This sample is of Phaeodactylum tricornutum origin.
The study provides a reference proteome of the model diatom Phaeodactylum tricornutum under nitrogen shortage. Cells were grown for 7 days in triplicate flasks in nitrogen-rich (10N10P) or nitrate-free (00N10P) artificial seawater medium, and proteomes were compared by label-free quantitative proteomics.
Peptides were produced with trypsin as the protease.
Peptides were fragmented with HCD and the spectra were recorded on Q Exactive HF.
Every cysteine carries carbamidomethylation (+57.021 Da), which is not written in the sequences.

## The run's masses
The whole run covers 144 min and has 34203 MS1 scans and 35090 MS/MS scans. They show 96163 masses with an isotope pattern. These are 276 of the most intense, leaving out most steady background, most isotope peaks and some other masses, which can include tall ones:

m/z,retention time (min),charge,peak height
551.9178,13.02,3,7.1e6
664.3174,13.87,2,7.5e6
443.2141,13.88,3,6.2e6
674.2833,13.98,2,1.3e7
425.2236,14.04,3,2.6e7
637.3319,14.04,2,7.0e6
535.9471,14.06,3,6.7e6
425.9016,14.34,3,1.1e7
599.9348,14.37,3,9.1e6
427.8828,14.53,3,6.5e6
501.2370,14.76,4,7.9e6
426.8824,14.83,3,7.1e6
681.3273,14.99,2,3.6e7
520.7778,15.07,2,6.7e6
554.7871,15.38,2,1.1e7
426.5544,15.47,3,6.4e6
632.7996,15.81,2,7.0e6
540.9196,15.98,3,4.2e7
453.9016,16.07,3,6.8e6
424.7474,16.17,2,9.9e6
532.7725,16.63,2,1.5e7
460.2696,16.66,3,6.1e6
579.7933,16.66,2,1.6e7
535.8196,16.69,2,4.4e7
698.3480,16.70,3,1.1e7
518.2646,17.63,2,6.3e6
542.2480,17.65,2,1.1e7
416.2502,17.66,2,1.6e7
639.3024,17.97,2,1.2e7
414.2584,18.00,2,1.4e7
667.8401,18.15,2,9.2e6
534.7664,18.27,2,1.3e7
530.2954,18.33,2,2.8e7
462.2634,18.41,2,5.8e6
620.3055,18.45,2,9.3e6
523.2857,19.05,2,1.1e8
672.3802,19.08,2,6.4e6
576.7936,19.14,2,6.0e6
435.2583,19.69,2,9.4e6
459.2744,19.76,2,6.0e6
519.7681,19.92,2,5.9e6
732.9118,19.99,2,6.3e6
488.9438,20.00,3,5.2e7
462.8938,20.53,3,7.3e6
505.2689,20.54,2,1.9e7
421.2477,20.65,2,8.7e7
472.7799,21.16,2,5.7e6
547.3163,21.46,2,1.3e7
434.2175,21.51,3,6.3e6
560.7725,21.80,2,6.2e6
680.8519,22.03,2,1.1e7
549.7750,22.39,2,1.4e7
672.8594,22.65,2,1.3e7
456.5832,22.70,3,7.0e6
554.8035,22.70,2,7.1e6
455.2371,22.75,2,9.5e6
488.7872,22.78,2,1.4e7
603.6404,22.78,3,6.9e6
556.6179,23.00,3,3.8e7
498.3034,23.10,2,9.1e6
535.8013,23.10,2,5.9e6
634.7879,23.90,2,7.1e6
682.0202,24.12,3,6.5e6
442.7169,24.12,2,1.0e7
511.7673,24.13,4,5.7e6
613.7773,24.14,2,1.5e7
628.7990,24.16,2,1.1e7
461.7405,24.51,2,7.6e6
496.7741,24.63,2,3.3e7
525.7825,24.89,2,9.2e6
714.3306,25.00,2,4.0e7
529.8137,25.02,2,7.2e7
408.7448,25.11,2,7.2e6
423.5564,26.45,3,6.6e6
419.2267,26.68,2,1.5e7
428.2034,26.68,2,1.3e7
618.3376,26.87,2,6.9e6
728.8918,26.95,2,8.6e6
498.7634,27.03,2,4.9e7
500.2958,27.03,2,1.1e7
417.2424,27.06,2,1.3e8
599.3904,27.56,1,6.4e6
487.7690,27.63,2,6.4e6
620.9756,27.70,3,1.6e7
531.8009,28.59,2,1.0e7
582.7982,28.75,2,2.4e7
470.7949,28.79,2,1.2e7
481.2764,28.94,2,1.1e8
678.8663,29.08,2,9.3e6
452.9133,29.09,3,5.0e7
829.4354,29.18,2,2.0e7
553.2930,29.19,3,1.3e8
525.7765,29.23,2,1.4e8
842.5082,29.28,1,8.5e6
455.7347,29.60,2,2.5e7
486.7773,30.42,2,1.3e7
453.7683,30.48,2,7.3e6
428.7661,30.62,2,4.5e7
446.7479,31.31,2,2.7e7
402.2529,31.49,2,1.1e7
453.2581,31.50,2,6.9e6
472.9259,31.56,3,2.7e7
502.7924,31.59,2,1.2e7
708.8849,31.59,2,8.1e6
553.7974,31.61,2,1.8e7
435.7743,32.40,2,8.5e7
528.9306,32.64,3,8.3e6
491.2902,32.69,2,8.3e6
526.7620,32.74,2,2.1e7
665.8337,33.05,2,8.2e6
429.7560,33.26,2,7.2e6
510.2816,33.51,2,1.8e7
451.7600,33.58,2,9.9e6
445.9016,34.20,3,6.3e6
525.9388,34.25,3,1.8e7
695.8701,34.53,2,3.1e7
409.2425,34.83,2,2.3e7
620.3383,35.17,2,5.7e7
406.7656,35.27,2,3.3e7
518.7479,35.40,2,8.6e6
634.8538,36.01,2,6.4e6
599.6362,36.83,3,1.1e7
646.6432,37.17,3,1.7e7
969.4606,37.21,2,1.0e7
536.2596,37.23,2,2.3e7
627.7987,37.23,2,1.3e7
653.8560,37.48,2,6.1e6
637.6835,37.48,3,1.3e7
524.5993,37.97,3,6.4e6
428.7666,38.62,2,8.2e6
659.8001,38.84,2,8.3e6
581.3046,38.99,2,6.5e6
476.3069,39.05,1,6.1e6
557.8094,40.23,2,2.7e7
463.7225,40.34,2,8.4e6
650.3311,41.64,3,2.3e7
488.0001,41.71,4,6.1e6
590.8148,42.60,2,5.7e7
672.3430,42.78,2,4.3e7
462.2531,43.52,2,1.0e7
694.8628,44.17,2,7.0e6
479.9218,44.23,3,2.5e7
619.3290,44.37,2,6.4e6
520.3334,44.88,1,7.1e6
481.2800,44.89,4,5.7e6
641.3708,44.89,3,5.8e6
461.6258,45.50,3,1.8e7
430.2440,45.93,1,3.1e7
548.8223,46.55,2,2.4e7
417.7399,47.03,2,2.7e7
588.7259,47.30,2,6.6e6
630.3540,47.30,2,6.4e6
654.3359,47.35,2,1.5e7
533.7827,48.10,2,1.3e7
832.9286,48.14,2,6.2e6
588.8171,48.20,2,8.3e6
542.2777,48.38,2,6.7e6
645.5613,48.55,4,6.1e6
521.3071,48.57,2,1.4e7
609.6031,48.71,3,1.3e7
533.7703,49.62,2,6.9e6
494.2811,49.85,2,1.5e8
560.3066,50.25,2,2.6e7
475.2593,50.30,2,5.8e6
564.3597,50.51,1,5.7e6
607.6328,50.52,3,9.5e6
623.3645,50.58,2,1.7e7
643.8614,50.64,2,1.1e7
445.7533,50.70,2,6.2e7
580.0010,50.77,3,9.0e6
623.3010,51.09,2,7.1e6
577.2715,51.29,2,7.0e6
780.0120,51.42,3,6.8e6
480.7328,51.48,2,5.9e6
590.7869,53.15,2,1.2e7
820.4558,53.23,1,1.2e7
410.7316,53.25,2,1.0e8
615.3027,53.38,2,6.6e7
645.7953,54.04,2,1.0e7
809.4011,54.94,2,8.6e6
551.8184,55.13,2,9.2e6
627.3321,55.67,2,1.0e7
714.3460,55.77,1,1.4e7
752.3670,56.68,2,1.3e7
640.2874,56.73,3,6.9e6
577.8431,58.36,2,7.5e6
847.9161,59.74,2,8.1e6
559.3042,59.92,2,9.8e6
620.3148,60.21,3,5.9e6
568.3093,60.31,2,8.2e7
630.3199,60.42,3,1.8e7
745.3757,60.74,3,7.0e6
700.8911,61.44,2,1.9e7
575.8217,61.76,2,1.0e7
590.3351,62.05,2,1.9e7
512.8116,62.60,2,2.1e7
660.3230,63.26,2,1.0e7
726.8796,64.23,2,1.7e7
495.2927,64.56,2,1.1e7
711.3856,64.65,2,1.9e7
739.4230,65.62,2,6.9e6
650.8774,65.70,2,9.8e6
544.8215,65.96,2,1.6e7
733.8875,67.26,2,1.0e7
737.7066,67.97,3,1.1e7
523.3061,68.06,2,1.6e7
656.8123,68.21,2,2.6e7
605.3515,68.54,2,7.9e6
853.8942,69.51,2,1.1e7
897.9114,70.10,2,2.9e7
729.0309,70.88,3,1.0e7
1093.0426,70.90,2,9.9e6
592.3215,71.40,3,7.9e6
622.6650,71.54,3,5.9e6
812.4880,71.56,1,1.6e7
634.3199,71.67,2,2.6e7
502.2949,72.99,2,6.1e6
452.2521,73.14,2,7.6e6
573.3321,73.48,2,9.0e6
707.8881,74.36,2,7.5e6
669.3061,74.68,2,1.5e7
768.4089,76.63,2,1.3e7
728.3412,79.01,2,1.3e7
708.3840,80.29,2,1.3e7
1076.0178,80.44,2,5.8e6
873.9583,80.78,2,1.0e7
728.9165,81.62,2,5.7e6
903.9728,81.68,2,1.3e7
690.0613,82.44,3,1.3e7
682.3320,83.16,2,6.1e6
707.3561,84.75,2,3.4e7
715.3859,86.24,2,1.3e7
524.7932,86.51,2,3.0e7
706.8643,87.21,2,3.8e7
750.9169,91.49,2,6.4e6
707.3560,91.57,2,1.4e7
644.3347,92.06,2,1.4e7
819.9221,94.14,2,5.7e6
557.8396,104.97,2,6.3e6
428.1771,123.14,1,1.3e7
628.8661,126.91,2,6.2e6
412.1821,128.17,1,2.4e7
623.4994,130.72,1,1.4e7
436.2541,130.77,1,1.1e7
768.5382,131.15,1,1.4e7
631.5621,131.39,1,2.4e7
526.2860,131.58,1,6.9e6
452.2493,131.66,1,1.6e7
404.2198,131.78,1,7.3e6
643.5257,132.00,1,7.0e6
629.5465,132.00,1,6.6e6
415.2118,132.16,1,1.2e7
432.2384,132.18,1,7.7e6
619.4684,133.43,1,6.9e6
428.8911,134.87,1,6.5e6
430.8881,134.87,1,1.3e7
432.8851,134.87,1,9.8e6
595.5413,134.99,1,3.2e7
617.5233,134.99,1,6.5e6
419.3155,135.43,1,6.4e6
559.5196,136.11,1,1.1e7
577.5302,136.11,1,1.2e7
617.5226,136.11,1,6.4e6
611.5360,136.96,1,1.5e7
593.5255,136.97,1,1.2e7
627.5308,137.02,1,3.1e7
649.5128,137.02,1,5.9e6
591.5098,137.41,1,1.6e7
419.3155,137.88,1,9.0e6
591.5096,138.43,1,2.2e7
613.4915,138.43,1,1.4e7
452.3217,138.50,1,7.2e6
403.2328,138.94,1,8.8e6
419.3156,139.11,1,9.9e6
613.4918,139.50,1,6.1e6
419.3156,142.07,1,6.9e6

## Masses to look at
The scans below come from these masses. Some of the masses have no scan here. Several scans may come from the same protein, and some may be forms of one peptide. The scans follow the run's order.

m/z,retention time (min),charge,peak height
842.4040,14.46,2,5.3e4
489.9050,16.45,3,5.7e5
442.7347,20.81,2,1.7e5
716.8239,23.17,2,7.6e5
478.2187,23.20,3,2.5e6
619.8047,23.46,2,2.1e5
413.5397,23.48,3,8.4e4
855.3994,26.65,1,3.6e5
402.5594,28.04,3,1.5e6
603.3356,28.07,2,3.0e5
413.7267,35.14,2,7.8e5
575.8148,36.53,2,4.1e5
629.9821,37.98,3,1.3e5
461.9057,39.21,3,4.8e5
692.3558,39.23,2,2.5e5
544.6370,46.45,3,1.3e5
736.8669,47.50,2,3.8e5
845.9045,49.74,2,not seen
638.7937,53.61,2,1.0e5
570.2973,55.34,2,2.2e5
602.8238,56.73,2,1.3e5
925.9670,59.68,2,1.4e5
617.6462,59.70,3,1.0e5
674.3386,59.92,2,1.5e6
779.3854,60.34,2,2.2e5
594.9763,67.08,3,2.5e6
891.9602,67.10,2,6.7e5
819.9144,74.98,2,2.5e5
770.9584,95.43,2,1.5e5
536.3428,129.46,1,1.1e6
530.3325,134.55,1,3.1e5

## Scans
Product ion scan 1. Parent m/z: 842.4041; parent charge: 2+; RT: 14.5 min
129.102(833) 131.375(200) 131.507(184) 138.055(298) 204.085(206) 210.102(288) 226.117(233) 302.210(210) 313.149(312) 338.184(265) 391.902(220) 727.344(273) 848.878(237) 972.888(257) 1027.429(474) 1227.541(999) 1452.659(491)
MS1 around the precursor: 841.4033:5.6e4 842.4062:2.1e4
Fragment assignments:
y2	338.184
y8	1027.429
y10	1227.541
y12	1452.659
internal PQS	313.149
Candidates: {"TKPQSISEEQSEYR via the M+2 peak": 0.85}
From: Tic22-like protein (PTTT1_LOCUS9212, A0A8J9T7E1)

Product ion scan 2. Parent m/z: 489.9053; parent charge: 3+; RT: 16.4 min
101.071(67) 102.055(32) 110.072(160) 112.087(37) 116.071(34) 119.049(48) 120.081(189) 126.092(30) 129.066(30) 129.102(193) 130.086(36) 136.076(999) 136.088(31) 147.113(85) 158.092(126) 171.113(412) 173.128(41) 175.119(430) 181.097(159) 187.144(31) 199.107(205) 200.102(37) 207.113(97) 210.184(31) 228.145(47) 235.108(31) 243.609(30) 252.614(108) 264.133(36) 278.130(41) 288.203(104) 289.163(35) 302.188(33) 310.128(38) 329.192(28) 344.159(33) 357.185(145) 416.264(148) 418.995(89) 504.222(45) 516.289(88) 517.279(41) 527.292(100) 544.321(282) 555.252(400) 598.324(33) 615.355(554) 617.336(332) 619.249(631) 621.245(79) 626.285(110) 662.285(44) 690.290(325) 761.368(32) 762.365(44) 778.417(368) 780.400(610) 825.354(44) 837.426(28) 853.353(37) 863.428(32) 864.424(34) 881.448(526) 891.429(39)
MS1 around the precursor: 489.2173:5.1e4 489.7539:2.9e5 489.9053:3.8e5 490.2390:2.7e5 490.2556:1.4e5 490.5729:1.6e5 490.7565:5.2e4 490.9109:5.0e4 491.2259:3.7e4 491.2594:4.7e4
Fragment assignments:
y1	175.119
y2	288.203
y3	416.264
y4	544.321
y5	615.355
y6	778.417
b2	228.145
b3	357.185
b4	504.222
b4^2	252.614
b5	619.249
b5^2	310.128
b6	690.290
b7	853.353
y1-NH3	158.092
y4-NH3	527.292
y5-NH3	598.324
b4-H2O^2	243.609
b5-CH4SO	555.252
b6-CH4SO	626.285
a3	329.192
a7	825.354
internal AQ	200.102
internal AY-CO	207.113
internal AY	235.108
Imm-Q	101.071
Imm-E	102.055
Imm-R-NH3	112.087
Imm-Y	136.076
Candidates: {"RAEM[Oxidation]DAYAQQLR": 0.99}
From: AAA+ ATPase domain-containing protein (PHATRDRAFT_44478, B7FU93)

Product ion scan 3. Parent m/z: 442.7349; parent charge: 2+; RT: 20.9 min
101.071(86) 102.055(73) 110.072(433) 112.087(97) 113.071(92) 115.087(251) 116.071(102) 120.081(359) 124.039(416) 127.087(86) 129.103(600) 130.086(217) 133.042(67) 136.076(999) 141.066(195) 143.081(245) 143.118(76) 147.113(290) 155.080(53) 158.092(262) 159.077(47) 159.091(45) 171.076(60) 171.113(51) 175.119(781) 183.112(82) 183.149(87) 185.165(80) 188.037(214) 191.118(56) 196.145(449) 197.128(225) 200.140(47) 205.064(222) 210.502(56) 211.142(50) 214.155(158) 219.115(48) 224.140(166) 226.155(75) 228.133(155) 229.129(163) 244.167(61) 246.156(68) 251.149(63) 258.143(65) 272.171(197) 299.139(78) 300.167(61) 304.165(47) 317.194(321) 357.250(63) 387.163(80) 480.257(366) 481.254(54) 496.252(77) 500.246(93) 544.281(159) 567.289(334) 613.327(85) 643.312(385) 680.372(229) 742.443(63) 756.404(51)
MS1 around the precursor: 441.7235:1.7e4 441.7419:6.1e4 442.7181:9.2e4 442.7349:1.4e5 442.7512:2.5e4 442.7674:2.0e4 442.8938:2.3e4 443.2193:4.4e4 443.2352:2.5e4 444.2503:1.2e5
Fragment assignments:
y1	175.119
y2	246.156
y3	317.194
y4	480.257
y6	756.404
y1-NH3	158.092
y2-NH3	229.129
y3-NH3	300.167
b2-H2O	224.140
a1	101.071
a2	214.155
Imm-R-NH3	112.087
Imm-Y	136.076
Candidates: {"QLYYAAR": 0.99}
From: Tic22-like protein (PTTT1_LOCUS9212, A0A8J9T7E1)

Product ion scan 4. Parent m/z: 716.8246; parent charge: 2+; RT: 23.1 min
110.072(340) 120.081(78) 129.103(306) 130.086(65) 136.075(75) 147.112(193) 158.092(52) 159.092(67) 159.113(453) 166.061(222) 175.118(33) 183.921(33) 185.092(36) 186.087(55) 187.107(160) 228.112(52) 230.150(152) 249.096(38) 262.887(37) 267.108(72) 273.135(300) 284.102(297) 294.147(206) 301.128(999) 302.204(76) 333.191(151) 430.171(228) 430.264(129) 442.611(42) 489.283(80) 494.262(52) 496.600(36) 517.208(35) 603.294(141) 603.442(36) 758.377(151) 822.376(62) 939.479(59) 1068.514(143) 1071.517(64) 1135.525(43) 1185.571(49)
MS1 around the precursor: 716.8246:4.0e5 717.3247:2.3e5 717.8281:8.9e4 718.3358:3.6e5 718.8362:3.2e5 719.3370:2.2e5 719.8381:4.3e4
Fragment assignments:
y1	147.112
y2	294.147
y4	494.262
b2	301.128
b3	430.171
b4	517.208
y1-H2O	129.103
y1-NH3	130.086
y2-CH4SO	230.150
y4-CH4SO	430.264
y9-CH4SO	939.479
y10-CH4SO	1068.514
a2	273.135
internal HE-H2O	249.096
internal HE	267.108
Imm-H	110.072
Imm-F	120.081
Imm-Y	136.075
Candidates: {"YHESSTSFSLM[Oxidation]K": 0.99}
From: NAD-dependent epimerase/dehydratase domain-containing protein (PTTT1_LOCUS32753, A0A8J9S9Z5)

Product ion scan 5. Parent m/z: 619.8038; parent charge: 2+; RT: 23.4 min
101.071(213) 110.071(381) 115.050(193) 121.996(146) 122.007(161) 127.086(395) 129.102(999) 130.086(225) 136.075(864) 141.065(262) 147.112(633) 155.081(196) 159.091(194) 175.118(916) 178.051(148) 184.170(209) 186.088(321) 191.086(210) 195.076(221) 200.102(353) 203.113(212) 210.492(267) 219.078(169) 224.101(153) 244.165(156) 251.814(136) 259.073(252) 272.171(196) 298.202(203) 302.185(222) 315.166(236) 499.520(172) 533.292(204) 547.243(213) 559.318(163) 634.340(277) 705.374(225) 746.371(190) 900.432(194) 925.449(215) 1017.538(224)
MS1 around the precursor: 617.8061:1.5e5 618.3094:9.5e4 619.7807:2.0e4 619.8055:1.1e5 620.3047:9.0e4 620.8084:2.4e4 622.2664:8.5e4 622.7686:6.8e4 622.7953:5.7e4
Fragment assignments:
y1	147.112
y5	533.292
y6	634.340
y7	705.374
y9	925.449
b2	115.050
b3	186.088
y1-H2O	129.102
y1-NH3	130.086
y3-H2O	315.166
Imm-Q	101.071
Imm-Y	136.075
Candidates: {"GGAQGYATSLEGK": 0.99}
From: 50S ribosomal protein L10 (PTTT1_LOCUS21733, A0A8J9X294)

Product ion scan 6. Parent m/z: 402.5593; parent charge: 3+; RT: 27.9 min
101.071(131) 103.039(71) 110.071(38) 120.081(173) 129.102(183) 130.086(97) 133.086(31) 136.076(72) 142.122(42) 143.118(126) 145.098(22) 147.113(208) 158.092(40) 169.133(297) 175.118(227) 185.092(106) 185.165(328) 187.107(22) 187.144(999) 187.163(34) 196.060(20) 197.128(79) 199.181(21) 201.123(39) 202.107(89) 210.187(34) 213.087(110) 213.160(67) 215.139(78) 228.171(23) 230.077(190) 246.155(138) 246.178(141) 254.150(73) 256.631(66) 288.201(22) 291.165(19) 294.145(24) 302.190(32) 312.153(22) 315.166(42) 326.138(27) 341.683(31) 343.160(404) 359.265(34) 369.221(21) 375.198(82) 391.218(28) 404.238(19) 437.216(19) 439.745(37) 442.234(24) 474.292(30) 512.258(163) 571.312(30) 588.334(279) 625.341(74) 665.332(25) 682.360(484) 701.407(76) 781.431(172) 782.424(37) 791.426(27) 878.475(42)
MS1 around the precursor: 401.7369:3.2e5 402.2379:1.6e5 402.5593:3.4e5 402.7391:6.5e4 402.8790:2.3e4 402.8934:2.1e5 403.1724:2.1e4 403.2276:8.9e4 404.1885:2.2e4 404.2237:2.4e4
Fragment assignments:
y1	175.118
y2	246.155
y3	375.198
y4	512.258
y4^2	256.631
y5	625.341
y6	682.360
y6^2	341.683
y7	781.431
y7^2	391.218
y8	878.475
y8^2	439.745
b2	213.160
y1-NH3	158.092
y6-NH3	665.332
a2	185.165
internal PVG	254.150
internal VDP	312.153
internal GLHE	437.216
Imm-H	110.071
Candidates: {"IVDPVGLHEAR": 0.99}
From: Membrane alanyl aminopeptidase (PHATRDRAFT_29309, B7G5Z3)

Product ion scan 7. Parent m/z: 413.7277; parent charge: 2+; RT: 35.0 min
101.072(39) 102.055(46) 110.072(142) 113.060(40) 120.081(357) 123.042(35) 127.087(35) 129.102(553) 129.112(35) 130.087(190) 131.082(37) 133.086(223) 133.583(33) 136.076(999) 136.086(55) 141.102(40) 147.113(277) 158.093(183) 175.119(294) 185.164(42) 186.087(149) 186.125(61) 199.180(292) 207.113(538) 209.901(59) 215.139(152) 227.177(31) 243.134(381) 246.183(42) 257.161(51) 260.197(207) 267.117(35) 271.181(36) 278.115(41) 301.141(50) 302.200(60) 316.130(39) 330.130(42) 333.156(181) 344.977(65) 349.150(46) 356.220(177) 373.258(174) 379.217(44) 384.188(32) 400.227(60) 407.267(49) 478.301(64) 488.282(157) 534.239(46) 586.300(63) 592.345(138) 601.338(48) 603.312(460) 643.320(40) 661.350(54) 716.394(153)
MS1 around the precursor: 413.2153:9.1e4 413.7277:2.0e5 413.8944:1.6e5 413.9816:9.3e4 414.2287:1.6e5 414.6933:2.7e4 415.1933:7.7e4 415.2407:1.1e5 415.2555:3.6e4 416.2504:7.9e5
Fragment assignments:
y1	147.113
y2	260.197
y3	407.267
y4	478.301
y5	592.345
b3	349.150
y1-H2O	129.102
y1-NH3	130.087
a2	207.113
internal NAF	333.156
Imm-F	120.081
Imm-Y	136.076
Candidates: {"AYNAFLK": 0.98}
From: 50S ribosomal protein L10 (PTTT1_LOCUS21733, A0A8J9X294)

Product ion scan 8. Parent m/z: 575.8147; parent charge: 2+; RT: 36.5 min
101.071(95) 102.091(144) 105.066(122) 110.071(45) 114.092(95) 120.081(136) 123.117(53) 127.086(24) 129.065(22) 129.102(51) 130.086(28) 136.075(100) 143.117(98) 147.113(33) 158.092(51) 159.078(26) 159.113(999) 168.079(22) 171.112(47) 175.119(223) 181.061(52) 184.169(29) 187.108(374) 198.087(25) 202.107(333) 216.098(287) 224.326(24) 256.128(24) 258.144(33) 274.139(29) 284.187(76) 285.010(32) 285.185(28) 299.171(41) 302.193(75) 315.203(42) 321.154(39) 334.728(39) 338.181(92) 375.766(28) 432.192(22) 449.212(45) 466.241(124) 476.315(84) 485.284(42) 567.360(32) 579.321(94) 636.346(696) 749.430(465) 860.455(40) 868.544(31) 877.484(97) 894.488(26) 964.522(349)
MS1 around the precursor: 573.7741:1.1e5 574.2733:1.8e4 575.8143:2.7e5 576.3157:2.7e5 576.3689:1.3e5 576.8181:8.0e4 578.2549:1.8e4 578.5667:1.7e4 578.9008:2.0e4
Fragment assignments:
y1	175.119
y2	338.181
y3	466.241
y4	579.321
y5	636.346
y6	749.430
y7	877.484
y8	964.522
b2	187.108
b3	274.139
y1-NH3	158.092
y2-NH3	321.154
y3-NH3	449.212
y7-NH3	860.455
b3-H2O	256.128
a2	159.113
internal LG-CO	143.117
internal LG	171.112
internal SQ-H2O	198.087
internal SQ	216.098
internal QLG	299.171
Imm-Q	101.071
Imm-Y	136.075
Candidates: {"SVSQLGIQYR": 0.99}
From: NAD-dependent epimerase/dehydratase domain-containing protein (PTTT1_LOCUS32753, A0A8J9S9Z5)

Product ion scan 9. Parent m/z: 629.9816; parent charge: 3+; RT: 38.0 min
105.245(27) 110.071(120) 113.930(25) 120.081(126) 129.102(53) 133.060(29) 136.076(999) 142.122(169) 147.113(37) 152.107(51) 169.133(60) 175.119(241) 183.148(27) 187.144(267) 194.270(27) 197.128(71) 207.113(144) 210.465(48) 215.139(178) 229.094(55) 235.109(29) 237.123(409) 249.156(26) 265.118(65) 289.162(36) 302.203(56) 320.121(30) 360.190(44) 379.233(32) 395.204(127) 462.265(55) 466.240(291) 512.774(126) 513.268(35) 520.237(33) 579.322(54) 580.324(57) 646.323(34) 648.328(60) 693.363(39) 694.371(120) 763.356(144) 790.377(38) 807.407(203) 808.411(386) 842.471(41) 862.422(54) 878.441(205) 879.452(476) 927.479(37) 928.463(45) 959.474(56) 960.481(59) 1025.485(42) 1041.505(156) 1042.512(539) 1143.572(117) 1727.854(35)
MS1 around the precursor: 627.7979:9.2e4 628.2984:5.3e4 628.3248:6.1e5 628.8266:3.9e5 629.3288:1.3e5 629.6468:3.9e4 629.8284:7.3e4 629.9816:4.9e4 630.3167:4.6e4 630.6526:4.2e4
Fragment assignments:
y1	175.119
y4	462.265
y6	648.328
y7	763.356
y8	862.422
y9	959.474
b2	265.118
b3-H2O	360.190
a2	237.123
Imm-H	110.071
Imm-Y	136.076
y9 iso1	960.481
Candidates: {"TYLQEHGVPVDADTSVR via the M+1 peak": 0.90}
From: Arf-GAP domain-containing protein (PHATRDRAFT_50442, B7GE48)

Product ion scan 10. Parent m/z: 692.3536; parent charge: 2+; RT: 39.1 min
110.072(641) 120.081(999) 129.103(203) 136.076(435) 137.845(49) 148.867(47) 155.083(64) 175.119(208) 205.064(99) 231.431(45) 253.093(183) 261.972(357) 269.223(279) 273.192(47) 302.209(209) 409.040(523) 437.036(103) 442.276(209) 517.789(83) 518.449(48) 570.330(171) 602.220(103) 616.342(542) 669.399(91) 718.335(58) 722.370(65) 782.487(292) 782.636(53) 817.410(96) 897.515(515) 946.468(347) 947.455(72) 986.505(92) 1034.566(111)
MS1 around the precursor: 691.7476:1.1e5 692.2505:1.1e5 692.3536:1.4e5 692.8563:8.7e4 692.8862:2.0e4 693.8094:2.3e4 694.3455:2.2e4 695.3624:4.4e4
Fragment assignments:
y1	175.119
y4	442.276
y5	570.330
y6	669.399
y7	782.487
y8	897.515
y9	1034.566
y9^2	517.789
b5	602.220
Imm-H	110.072
Imm-Y	136.076
Candidates: {"DAYHDLVQPAVR": 0.99}
From: NAD-dependent epimerase/dehydratase domain-containing protein (PTTT1_LOCUS32753, A0A8J9S9Z5)

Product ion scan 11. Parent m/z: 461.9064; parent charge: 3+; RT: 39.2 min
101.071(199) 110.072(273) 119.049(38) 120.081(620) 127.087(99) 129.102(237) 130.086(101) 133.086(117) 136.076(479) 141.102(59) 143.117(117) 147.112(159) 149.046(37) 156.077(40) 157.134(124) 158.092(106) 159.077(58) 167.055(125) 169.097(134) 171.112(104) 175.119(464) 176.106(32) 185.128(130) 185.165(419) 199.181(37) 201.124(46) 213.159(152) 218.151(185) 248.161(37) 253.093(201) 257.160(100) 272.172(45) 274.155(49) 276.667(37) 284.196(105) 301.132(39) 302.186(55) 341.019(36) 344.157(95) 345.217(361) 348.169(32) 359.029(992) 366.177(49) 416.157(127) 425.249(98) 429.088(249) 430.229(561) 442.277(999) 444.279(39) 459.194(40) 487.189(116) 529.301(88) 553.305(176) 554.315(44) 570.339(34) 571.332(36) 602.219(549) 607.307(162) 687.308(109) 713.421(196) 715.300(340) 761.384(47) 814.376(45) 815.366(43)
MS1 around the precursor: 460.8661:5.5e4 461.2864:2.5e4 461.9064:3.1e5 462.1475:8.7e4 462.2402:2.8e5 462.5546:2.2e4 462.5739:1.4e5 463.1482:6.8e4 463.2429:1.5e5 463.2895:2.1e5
The same neutral mass as scan 10, at another charge and at about the same time. Recurring here: scan 10's b5, y1, y4 and y5.
Fragment assignments:
y1	175.119
y4	442.277
y5	570.339
b4	487.189
b5	602.219
b6	715.300
b7	814.376
y1-NH3	158.092
y2-NH3	257.160
y4-NH3	425.249
y5-NH3	553.305
a2	159.077
a6	687.308
internal HDL	366.177
internal YHD	416.157
Imm-Q	101.071
Imm-H	110.072
Imm-Y	136.076
Candidates: {"DAYHDLVQPAVR": 0.99}
From: NAD-dependent epimerase/dehydratase domain-containing protein (PTTT1_LOCUS32753, A0A8J9S9Z5)

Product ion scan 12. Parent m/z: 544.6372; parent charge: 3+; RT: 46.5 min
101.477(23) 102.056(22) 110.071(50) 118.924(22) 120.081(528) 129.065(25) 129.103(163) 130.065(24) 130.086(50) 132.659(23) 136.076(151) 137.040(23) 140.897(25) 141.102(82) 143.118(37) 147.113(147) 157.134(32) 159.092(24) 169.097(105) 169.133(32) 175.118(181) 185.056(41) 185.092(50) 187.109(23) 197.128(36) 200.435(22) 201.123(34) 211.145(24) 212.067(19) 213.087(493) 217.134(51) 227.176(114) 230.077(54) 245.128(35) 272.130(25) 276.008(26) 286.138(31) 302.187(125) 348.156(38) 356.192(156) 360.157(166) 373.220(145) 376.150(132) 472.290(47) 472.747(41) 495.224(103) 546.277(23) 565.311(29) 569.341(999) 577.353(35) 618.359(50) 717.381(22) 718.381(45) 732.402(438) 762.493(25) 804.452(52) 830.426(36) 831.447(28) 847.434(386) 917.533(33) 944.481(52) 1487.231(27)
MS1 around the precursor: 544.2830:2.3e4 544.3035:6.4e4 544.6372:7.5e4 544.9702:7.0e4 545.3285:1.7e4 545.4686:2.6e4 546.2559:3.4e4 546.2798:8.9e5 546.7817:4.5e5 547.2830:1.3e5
Fragment assignments:
y1	175.118
y3	373.220
y4	472.290
y5	569.341
y6	732.402
y7	847.434
y8	944.481
y8^2	472.747
y9^2	546.277
b2	227.176
y3-NH3	356.192
internal PV-CO	169.133
internal SP	185.092
internal PV	197.128
internal LS	201.123
internal PD	213.087
internal FP-CO	217.134
internal FP	245.128
internal FPD	360.157
internal PDY	376.150
Imm-F	120.081
Imm-Y	136.076
Candidates: {"LLSPKFPDYPVPTR via the M+2 peak": 0.90}
From: NAD-dependent epimerase/dehydratase domain-containing protein (PTTT1_LOCUS32753, A0A8J9S9Z5)

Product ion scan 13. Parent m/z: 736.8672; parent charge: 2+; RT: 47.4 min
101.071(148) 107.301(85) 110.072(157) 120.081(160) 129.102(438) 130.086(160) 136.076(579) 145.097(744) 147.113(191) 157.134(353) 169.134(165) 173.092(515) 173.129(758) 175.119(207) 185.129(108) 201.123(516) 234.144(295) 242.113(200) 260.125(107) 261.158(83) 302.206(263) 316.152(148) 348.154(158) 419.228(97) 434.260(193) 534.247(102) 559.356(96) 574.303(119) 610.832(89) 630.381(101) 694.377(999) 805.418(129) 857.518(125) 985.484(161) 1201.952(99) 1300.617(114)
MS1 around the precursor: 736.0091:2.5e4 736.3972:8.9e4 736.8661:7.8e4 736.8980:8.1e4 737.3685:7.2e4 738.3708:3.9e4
Fragment assignments:
y1	147.113
y2	234.144
y4	434.260
y6	694.377
y8	985.484
b2	173.092
b3	260.125
y1-H2O	129.102
y1-NH3	130.086
y7-NH3	805.418
b3-H2O	242.113
a2	145.097
internal SL-CO	173.129
internal SL	201.123
internal SLD	316.152
internal PYS	348.154
Imm-Q	101.071
Imm-Y	136.076
Candidates: {"TASLDYQPYSLSK": 0.99}
From: NAD-dependent epimerase/dehydratase domain-containing protein (PTTT1_LOCUS32753, A0A8J9S9Z5)

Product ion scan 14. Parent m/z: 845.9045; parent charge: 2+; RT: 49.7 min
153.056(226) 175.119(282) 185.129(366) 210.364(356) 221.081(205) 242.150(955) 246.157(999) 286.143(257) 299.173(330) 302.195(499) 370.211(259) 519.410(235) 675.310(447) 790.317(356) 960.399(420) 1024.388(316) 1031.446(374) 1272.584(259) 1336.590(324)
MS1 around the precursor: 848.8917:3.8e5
Fragment assignments:
y1	175.119
y2	246.157
y7	675.310
y8	790.317
y10	1024.388
y14	1336.590
b2	185.129
b3	242.150
y10-CH4SO	960.399
y11-CH4SO	1031.446
y14-CH4SO	1272.584
internal AGLG	299.173
Candidates: {"IAGLGALASM[Oxidation]DGEGADAR": 0.90}
From: Membrane alanyl aminopeptidase (PHATRDRAFT_29309, B7G5Z3)

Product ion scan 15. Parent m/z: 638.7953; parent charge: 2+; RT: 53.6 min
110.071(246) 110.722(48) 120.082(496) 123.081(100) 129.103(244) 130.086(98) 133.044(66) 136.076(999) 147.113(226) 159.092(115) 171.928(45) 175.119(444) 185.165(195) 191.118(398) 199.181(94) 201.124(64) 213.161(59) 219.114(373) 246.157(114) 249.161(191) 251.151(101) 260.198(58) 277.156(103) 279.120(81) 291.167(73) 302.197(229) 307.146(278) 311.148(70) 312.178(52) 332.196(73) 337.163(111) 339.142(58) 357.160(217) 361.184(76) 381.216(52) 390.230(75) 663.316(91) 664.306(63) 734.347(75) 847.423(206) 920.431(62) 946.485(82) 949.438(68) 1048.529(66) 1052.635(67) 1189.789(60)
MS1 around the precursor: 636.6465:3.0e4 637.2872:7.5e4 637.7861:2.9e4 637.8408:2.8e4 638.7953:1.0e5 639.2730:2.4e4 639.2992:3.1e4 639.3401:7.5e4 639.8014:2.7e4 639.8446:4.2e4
Fragment assignments:
y1	147.113
y2	307.146
y6	663.316
y7	734.347
y8	920.431
b3	357.160
y1-H2O	129.103
y1-NH3	130.086
a1	133.044
Imm-W	159.092
Candidates: {"CPVWAGLGECK": 0.99}
From: Procollagen-proline 4-dioxygenase (PHATRDRAFT_49523, B7GAW7)
Further peaks fit a co-eluting peptide: AFIVEVDNVGSK (2+, m/z 639.34): b2 219.114, y3 291.167, b3 332.196, y8 847.423, y9 946.485

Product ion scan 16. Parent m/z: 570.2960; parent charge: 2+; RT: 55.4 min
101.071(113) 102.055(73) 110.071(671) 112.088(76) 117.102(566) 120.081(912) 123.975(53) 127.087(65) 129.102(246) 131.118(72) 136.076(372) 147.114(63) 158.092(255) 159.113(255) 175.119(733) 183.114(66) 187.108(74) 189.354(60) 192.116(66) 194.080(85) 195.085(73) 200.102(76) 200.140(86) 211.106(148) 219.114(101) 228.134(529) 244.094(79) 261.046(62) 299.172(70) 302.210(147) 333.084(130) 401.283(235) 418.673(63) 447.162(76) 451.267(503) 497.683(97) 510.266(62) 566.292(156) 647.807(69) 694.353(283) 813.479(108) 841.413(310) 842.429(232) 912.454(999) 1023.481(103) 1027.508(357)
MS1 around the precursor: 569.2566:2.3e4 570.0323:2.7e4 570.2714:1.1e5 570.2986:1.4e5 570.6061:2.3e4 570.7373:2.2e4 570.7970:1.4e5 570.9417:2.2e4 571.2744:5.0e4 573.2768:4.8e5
Fragment assignments:
y1	175.119
y3	451.267
y4	566.292
y5	694.353
y6	841.413
y7	912.454
b2	228.134
b3	299.172
y1-NH3	158.092
y8-NH3	1023.481
b2-NH3	211.106
a2	200.140
internal QA	200.102
internal AF	219.114
internal QD	244.094
Imm-Q	101.071
Imm-R-NH3	112.088
Imm-F	120.081
Imm-Y	136.076
Candidates: {"VQAFQDYLR": 0.99}
From: Phosphoglycerate mutase family protein (PTTT1_LOCUS5570, A0A8J9SES7)

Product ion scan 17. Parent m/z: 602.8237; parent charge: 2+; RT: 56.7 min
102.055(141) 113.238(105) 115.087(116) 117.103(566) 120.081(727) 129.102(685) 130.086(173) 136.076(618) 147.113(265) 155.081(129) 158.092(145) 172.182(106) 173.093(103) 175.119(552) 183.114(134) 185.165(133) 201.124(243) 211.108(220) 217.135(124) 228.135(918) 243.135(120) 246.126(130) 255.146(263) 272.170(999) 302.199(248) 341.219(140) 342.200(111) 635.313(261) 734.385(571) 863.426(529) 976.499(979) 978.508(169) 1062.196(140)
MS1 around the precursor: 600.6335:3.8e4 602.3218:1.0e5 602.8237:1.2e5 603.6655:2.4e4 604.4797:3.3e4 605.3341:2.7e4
Fragment assignments:
y1	175.119
y2	272.170
y5	635.313
y6	734.385
y7	863.426
b2	228.135
b3	341.219
y1-NH3	158.092
y2-NH3	255.146
b2-NH3	211.108
internal LE	243.135
internal LEV	342.200
Imm-E	102.055
Imm-F	120.081
Candidates: {"VQLEVFSEPR via the M+1 peak": 0.99}
From: Membrane alanyl aminopeptidase (PHATRDRAFT_29309, B7G5Z3)

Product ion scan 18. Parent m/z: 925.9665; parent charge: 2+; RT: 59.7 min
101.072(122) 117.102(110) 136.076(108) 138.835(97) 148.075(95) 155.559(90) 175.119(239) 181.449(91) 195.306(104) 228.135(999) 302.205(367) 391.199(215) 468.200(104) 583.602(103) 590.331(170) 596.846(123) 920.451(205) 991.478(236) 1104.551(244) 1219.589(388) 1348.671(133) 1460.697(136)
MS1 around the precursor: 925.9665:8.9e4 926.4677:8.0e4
Fragment assignments:
y1	175.119
y6	590.331
y9	920.451
y10	991.478
y11	1104.551
y12	1219.589
b2	228.135
b3	391.199
Imm-Q	101.072
Imm-Y	136.076
Candidates: {"VQYLQDLADQSGSGTIR": 0.99}
From: NAD-dependent epimerase/dehydratase domain-containing protein (PTTT1_LOCUS32753, A0A8J9S9Z5)

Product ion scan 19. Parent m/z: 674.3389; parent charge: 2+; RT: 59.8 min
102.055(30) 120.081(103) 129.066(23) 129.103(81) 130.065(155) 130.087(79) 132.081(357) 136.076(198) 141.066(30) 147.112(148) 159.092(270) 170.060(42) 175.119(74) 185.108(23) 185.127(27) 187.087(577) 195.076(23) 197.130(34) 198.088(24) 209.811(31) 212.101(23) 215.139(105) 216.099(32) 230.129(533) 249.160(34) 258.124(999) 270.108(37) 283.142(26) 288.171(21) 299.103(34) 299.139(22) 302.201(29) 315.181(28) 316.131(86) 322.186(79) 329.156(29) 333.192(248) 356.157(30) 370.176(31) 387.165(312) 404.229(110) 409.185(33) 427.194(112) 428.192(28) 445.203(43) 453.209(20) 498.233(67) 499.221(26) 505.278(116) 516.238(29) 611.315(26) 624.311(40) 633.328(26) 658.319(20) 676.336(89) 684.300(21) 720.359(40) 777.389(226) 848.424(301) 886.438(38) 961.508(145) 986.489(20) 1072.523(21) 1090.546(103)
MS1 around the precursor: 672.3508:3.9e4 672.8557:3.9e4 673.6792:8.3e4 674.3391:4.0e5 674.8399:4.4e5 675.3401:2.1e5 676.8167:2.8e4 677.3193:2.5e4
Fragment assignments:
y1	147.112
y2	333.192
y3	404.229
y4	505.278
y5	633.328
y6	720.359
y7	777.389
y8	848.424
y9	961.508
y10	1090.546
b2	258.124
b3	387.165
y1-H2O	129.103
y1-NH3	130.087
y2-H2O	315.181
y10-H2O	1072.523
a2	230.129
internal AG	129.066
internal IA	185.127
internal SQ-H2O	198.088
internal SQ	216.099
internal WE	316.131
Imm-E	102.055
Imm-W	159.092
Candidates: {"AWEIAGSQTAWK": 0.99}
From: NAD-dependent epimerase/dehydratase domain-containing protein (PTTT1_LOCUS32753, A0A8J9S9Z5)

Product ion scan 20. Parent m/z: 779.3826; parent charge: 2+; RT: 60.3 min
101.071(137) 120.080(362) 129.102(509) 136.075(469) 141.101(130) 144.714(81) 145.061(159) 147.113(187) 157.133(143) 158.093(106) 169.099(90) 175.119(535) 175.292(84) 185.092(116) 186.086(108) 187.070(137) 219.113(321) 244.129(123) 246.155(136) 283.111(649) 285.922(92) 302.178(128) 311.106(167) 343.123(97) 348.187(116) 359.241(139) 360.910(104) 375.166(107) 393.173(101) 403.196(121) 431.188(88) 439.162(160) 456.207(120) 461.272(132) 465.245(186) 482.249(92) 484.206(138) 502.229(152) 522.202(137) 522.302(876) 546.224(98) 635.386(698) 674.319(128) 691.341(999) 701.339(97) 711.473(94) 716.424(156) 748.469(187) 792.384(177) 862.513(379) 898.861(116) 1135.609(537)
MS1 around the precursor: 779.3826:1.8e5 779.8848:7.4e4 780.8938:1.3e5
Fragment assignments:
y1	147.113
y4	465.245
y6	691.341
y7	792.384
b2	311.106
b3	439.162
y1-H2O	129.102
y2-NH3	244.129
y6-NH3	674.319
b3-CH4SO	375.166
b4-H2O	522.202
a2	283.111
Imm-Q	101.071
Imm-F	120.080
Imm-Y	136.075
Candidates: {"M[Oxidation]YQTILTPEGFNK": 0.80}
From: Membrane alanyl aminopeptidase (PHATRDRAFT_29309, B7G5Z3), if the peptide is right

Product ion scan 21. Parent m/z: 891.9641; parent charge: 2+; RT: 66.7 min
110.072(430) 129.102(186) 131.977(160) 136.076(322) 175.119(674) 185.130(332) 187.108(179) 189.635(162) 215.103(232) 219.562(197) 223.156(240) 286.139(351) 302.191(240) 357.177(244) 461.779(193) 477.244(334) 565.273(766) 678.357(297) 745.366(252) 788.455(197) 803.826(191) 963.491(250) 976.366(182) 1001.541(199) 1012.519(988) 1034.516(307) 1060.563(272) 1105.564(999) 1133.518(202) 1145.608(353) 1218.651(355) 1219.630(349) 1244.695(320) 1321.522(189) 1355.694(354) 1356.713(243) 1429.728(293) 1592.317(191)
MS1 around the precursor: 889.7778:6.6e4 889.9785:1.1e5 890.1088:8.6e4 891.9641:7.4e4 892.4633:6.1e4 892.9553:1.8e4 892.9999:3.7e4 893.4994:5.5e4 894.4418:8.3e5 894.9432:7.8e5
Fragment assignments:
y1	175.119
y9	963.491
y11	1105.564
y12	1218.651
b2	215.103
b3	286.139
b4	357.177
b6	565.273
b7	678.357
a2	187.108
internal IA	185.130
Imm-H	110.072
Imm-Y	136.076
Candidates: {"DVAAAHIAAAYLPEASGR": 0.99}
From: NAD-dependent epimerase/dehydratase domain-containing protein (PTTT1_LOCUS32753, A0A8J9S9Z5)

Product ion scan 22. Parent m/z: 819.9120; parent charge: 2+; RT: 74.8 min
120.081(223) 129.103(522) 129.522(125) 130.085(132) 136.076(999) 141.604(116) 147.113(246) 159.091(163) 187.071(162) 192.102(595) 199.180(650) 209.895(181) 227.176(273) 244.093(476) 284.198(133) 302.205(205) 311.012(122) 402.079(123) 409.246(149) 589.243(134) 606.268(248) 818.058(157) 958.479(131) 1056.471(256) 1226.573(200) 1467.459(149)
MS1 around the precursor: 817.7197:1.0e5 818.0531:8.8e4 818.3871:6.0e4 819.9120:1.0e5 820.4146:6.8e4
Fragment assignments:
y1	147.113
y5	606.268
y9	1056.471
y11	1226.573
b2	227.176
b3	284.198
y1-H2O	129.103
y1-NH3	130.085
y5-NH3	589.243
a2	199.180
internal GE	187.071
internal GEG	244.093
Imm-Y	136.076
Candidates: {"LLGEGLSSYLNDTEK": 0.90}
From: AAA+ ATPase domain-containing protein (PHATRDRAFT_44478, B7FU93)

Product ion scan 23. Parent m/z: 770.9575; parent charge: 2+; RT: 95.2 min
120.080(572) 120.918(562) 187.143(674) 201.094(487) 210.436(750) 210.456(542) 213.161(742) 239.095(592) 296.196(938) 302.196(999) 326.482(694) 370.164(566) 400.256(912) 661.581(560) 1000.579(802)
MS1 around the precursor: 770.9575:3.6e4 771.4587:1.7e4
Fragment assignments:
y4	400.256
y10	1000.579
b2	213.161
b3-H2O	296.196
Imm-F	120.080
Candidates: {"LVTINPSLVFGPGVK": 0.60}
From: NAD-dependent epimerase/dehydratase domain-containing protein (PTTT1_LOCUS32753, A0A8J9S9Z5), if the peptide is right

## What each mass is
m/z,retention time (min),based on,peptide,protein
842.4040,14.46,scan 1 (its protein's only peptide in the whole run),TKPQSISEEQSEYR via the M+2 peak,Tic22-like protein (A0A8J9T7E1) (rests on one peptide)
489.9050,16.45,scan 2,RAEM[Oxidation]DAYAQQLR,AAA+ ATPase domain-containing protein (B7FU93)
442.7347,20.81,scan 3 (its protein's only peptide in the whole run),QLYYAAR,Tic22-like protein (A0A8J9T7E1) (rests on one peptide)
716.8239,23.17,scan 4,YHESSTSFSLM[Oxidation]K,NAD-dependent epimerase/dehydratase domain-containing protein (A0A8J9S9Z5)
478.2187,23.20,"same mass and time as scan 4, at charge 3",YHESSTSFSLM[Oxidation]K,NAD-dependent epimerase/dehydratase domain-containing protein (A0A8J9S9Z5)
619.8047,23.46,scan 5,GGAQGYATSLEGK,50S ribosomal protein L10 (A0A8J9X294)
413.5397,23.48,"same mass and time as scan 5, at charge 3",GGAQGYATSLEGK,50S ribosomal protein L10 (A0A8J9X294)
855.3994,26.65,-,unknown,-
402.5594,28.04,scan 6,IVDPVGLHEAR,Membrane alanyl aminopeptidase (B7G5Z3)
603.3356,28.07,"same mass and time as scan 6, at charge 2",IVDPVGLHEAR,Membrane alanyl aminopeptidase (B7G5Z3)
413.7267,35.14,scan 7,AYNAFLK,50S ribosomal protein L10 (A0A8J9X294)
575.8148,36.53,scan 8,SVSQLGIQYR,NAD-dependent epimerase/dehydratase domain-containing protein (A0A8J9S9Z5)
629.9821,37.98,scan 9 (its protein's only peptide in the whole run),TYLQEHGVPVDADTSVR via the M+1 peak,Arf-GAP domain-containing protein (B7GE48) (rests on one peptide)
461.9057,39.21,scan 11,DAYHDLVQPAVR,NAD-dependent epimerase/dehydratase domain-containing protein (A0A8J9S9Z5)
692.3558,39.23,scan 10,DAYHDLVQPAVR,NAD-dependent epimerase/dehydratase domain-containing protein (A0A8J9S9Z5)
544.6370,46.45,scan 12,LLSPKFPDYPVPTR via the M+2 peak,NAD-dependent epimerase/dehydratase domain-containing protein (A0A8J9S9Z5)
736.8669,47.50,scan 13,TASLDYQPYSLSK,NAD-dependent epimerase/dehydratase domain-containing protein (A0A8J9S9Z5)
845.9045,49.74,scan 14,IAGLGALASM[Oxidation]DGEGADAR,Membrane alanyl aminopeptidase (B7G5Z3)
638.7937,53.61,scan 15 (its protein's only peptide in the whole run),CPVWAGLGECK,Procollagen-proline 4-dioxygenase (B7GAW7) (rests on one peptide)
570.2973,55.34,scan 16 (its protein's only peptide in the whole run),VQAFQDYLR,Phosphoglycerate mutase family protein (A0A8J9SES7) (rests on one peptide)
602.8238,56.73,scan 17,VQLEVFSEPR via the M+1 peak,Membrane alanyl aminopeptidase (B7G5Z3)
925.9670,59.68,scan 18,VQYLQDLADQSGSGTIR,NAD-dependent epimerase/dehydratase domain-containing protein (A0A8J9S9Z5)
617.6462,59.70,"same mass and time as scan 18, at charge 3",VQYLQDLADQSGSGTIR,NAD-dependent epimerase/dehydratase domain-containing protein (A0A8J9S9Z5)
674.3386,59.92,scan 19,AWEIAGSQTAWK,NAD-dependent epimerase/dehydratase domain-containing protein (A0A8J9S9Z5)
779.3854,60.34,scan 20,M[Oxidation]YQTILTPEGFNK (uncertain),"Membrane alanyl aminopeptidase (B7G5Z3), if the peptide is right"
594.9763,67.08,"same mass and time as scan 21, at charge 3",DVAAAHIAAAYLPEASGR,NAD-dependent epimerase/dehydratase domain-containing protein (A0A8J9S9Z5)
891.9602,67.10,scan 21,DVAAAHIAAAYLPEASGR,NAD-dependent epimerase/dehydratase domain-containing protein (A0A8J9S9Z5)
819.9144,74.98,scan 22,LLGEGLSSYLNDTEK,AAA+ ATPase domain-containing protein (B7FU93)
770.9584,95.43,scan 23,LVTINPSLVFGPGVK (uncertain),"NAD-dependent epimerase/dehydratase domain-containing protein (A0A8J9S9Z5), if the peptide is right"
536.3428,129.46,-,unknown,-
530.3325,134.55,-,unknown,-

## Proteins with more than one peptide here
- Scans 1 and 3: 2 peptides of Tic22-like protein (PTTT1_LOCUS9212, A0A8J9T7E1). These scans cover residues 106-119 and 201-207 of its 409 residues.
- Scans 2 and 22: 2 peptides of AAA+ ATPase domain-containing protein (PHATRDRAFT_44478, B7FU93). These scans cover residues 76-87 and 215-229 of its 549 residues.
- Scans 4, 8, 10, 11, 12, 13, 18, 19 and 21: 8 peptides of NAD-dependent epimerase/dehydratase domain-containing protein (PTTT1_LOCUS32753, A0A8J9S9Z5). These scans cover residues 52-68, 103-114, 164-176, 183-194, 210-221, 243-260, 276-289 and 327-336 of its 358 residues. Scan 23 may belong here too.
- Scans 5 and 7: 2 peptides of 50S ribosomal protein L10 (PTTT1_LOCUS21733, A0A8J9X294). These scans cover residues 2-14 and 100-106 of its 182 residues.
- Scans 6, 14 and 17: 3 peptides of Membrane alanyl aminopeptidase (PHATRDRAFT_29309, B7G5Z3). These scans cover residues 183-192, 591-601 and 684-701 of its 842 residues. Scan 20 may belong here too.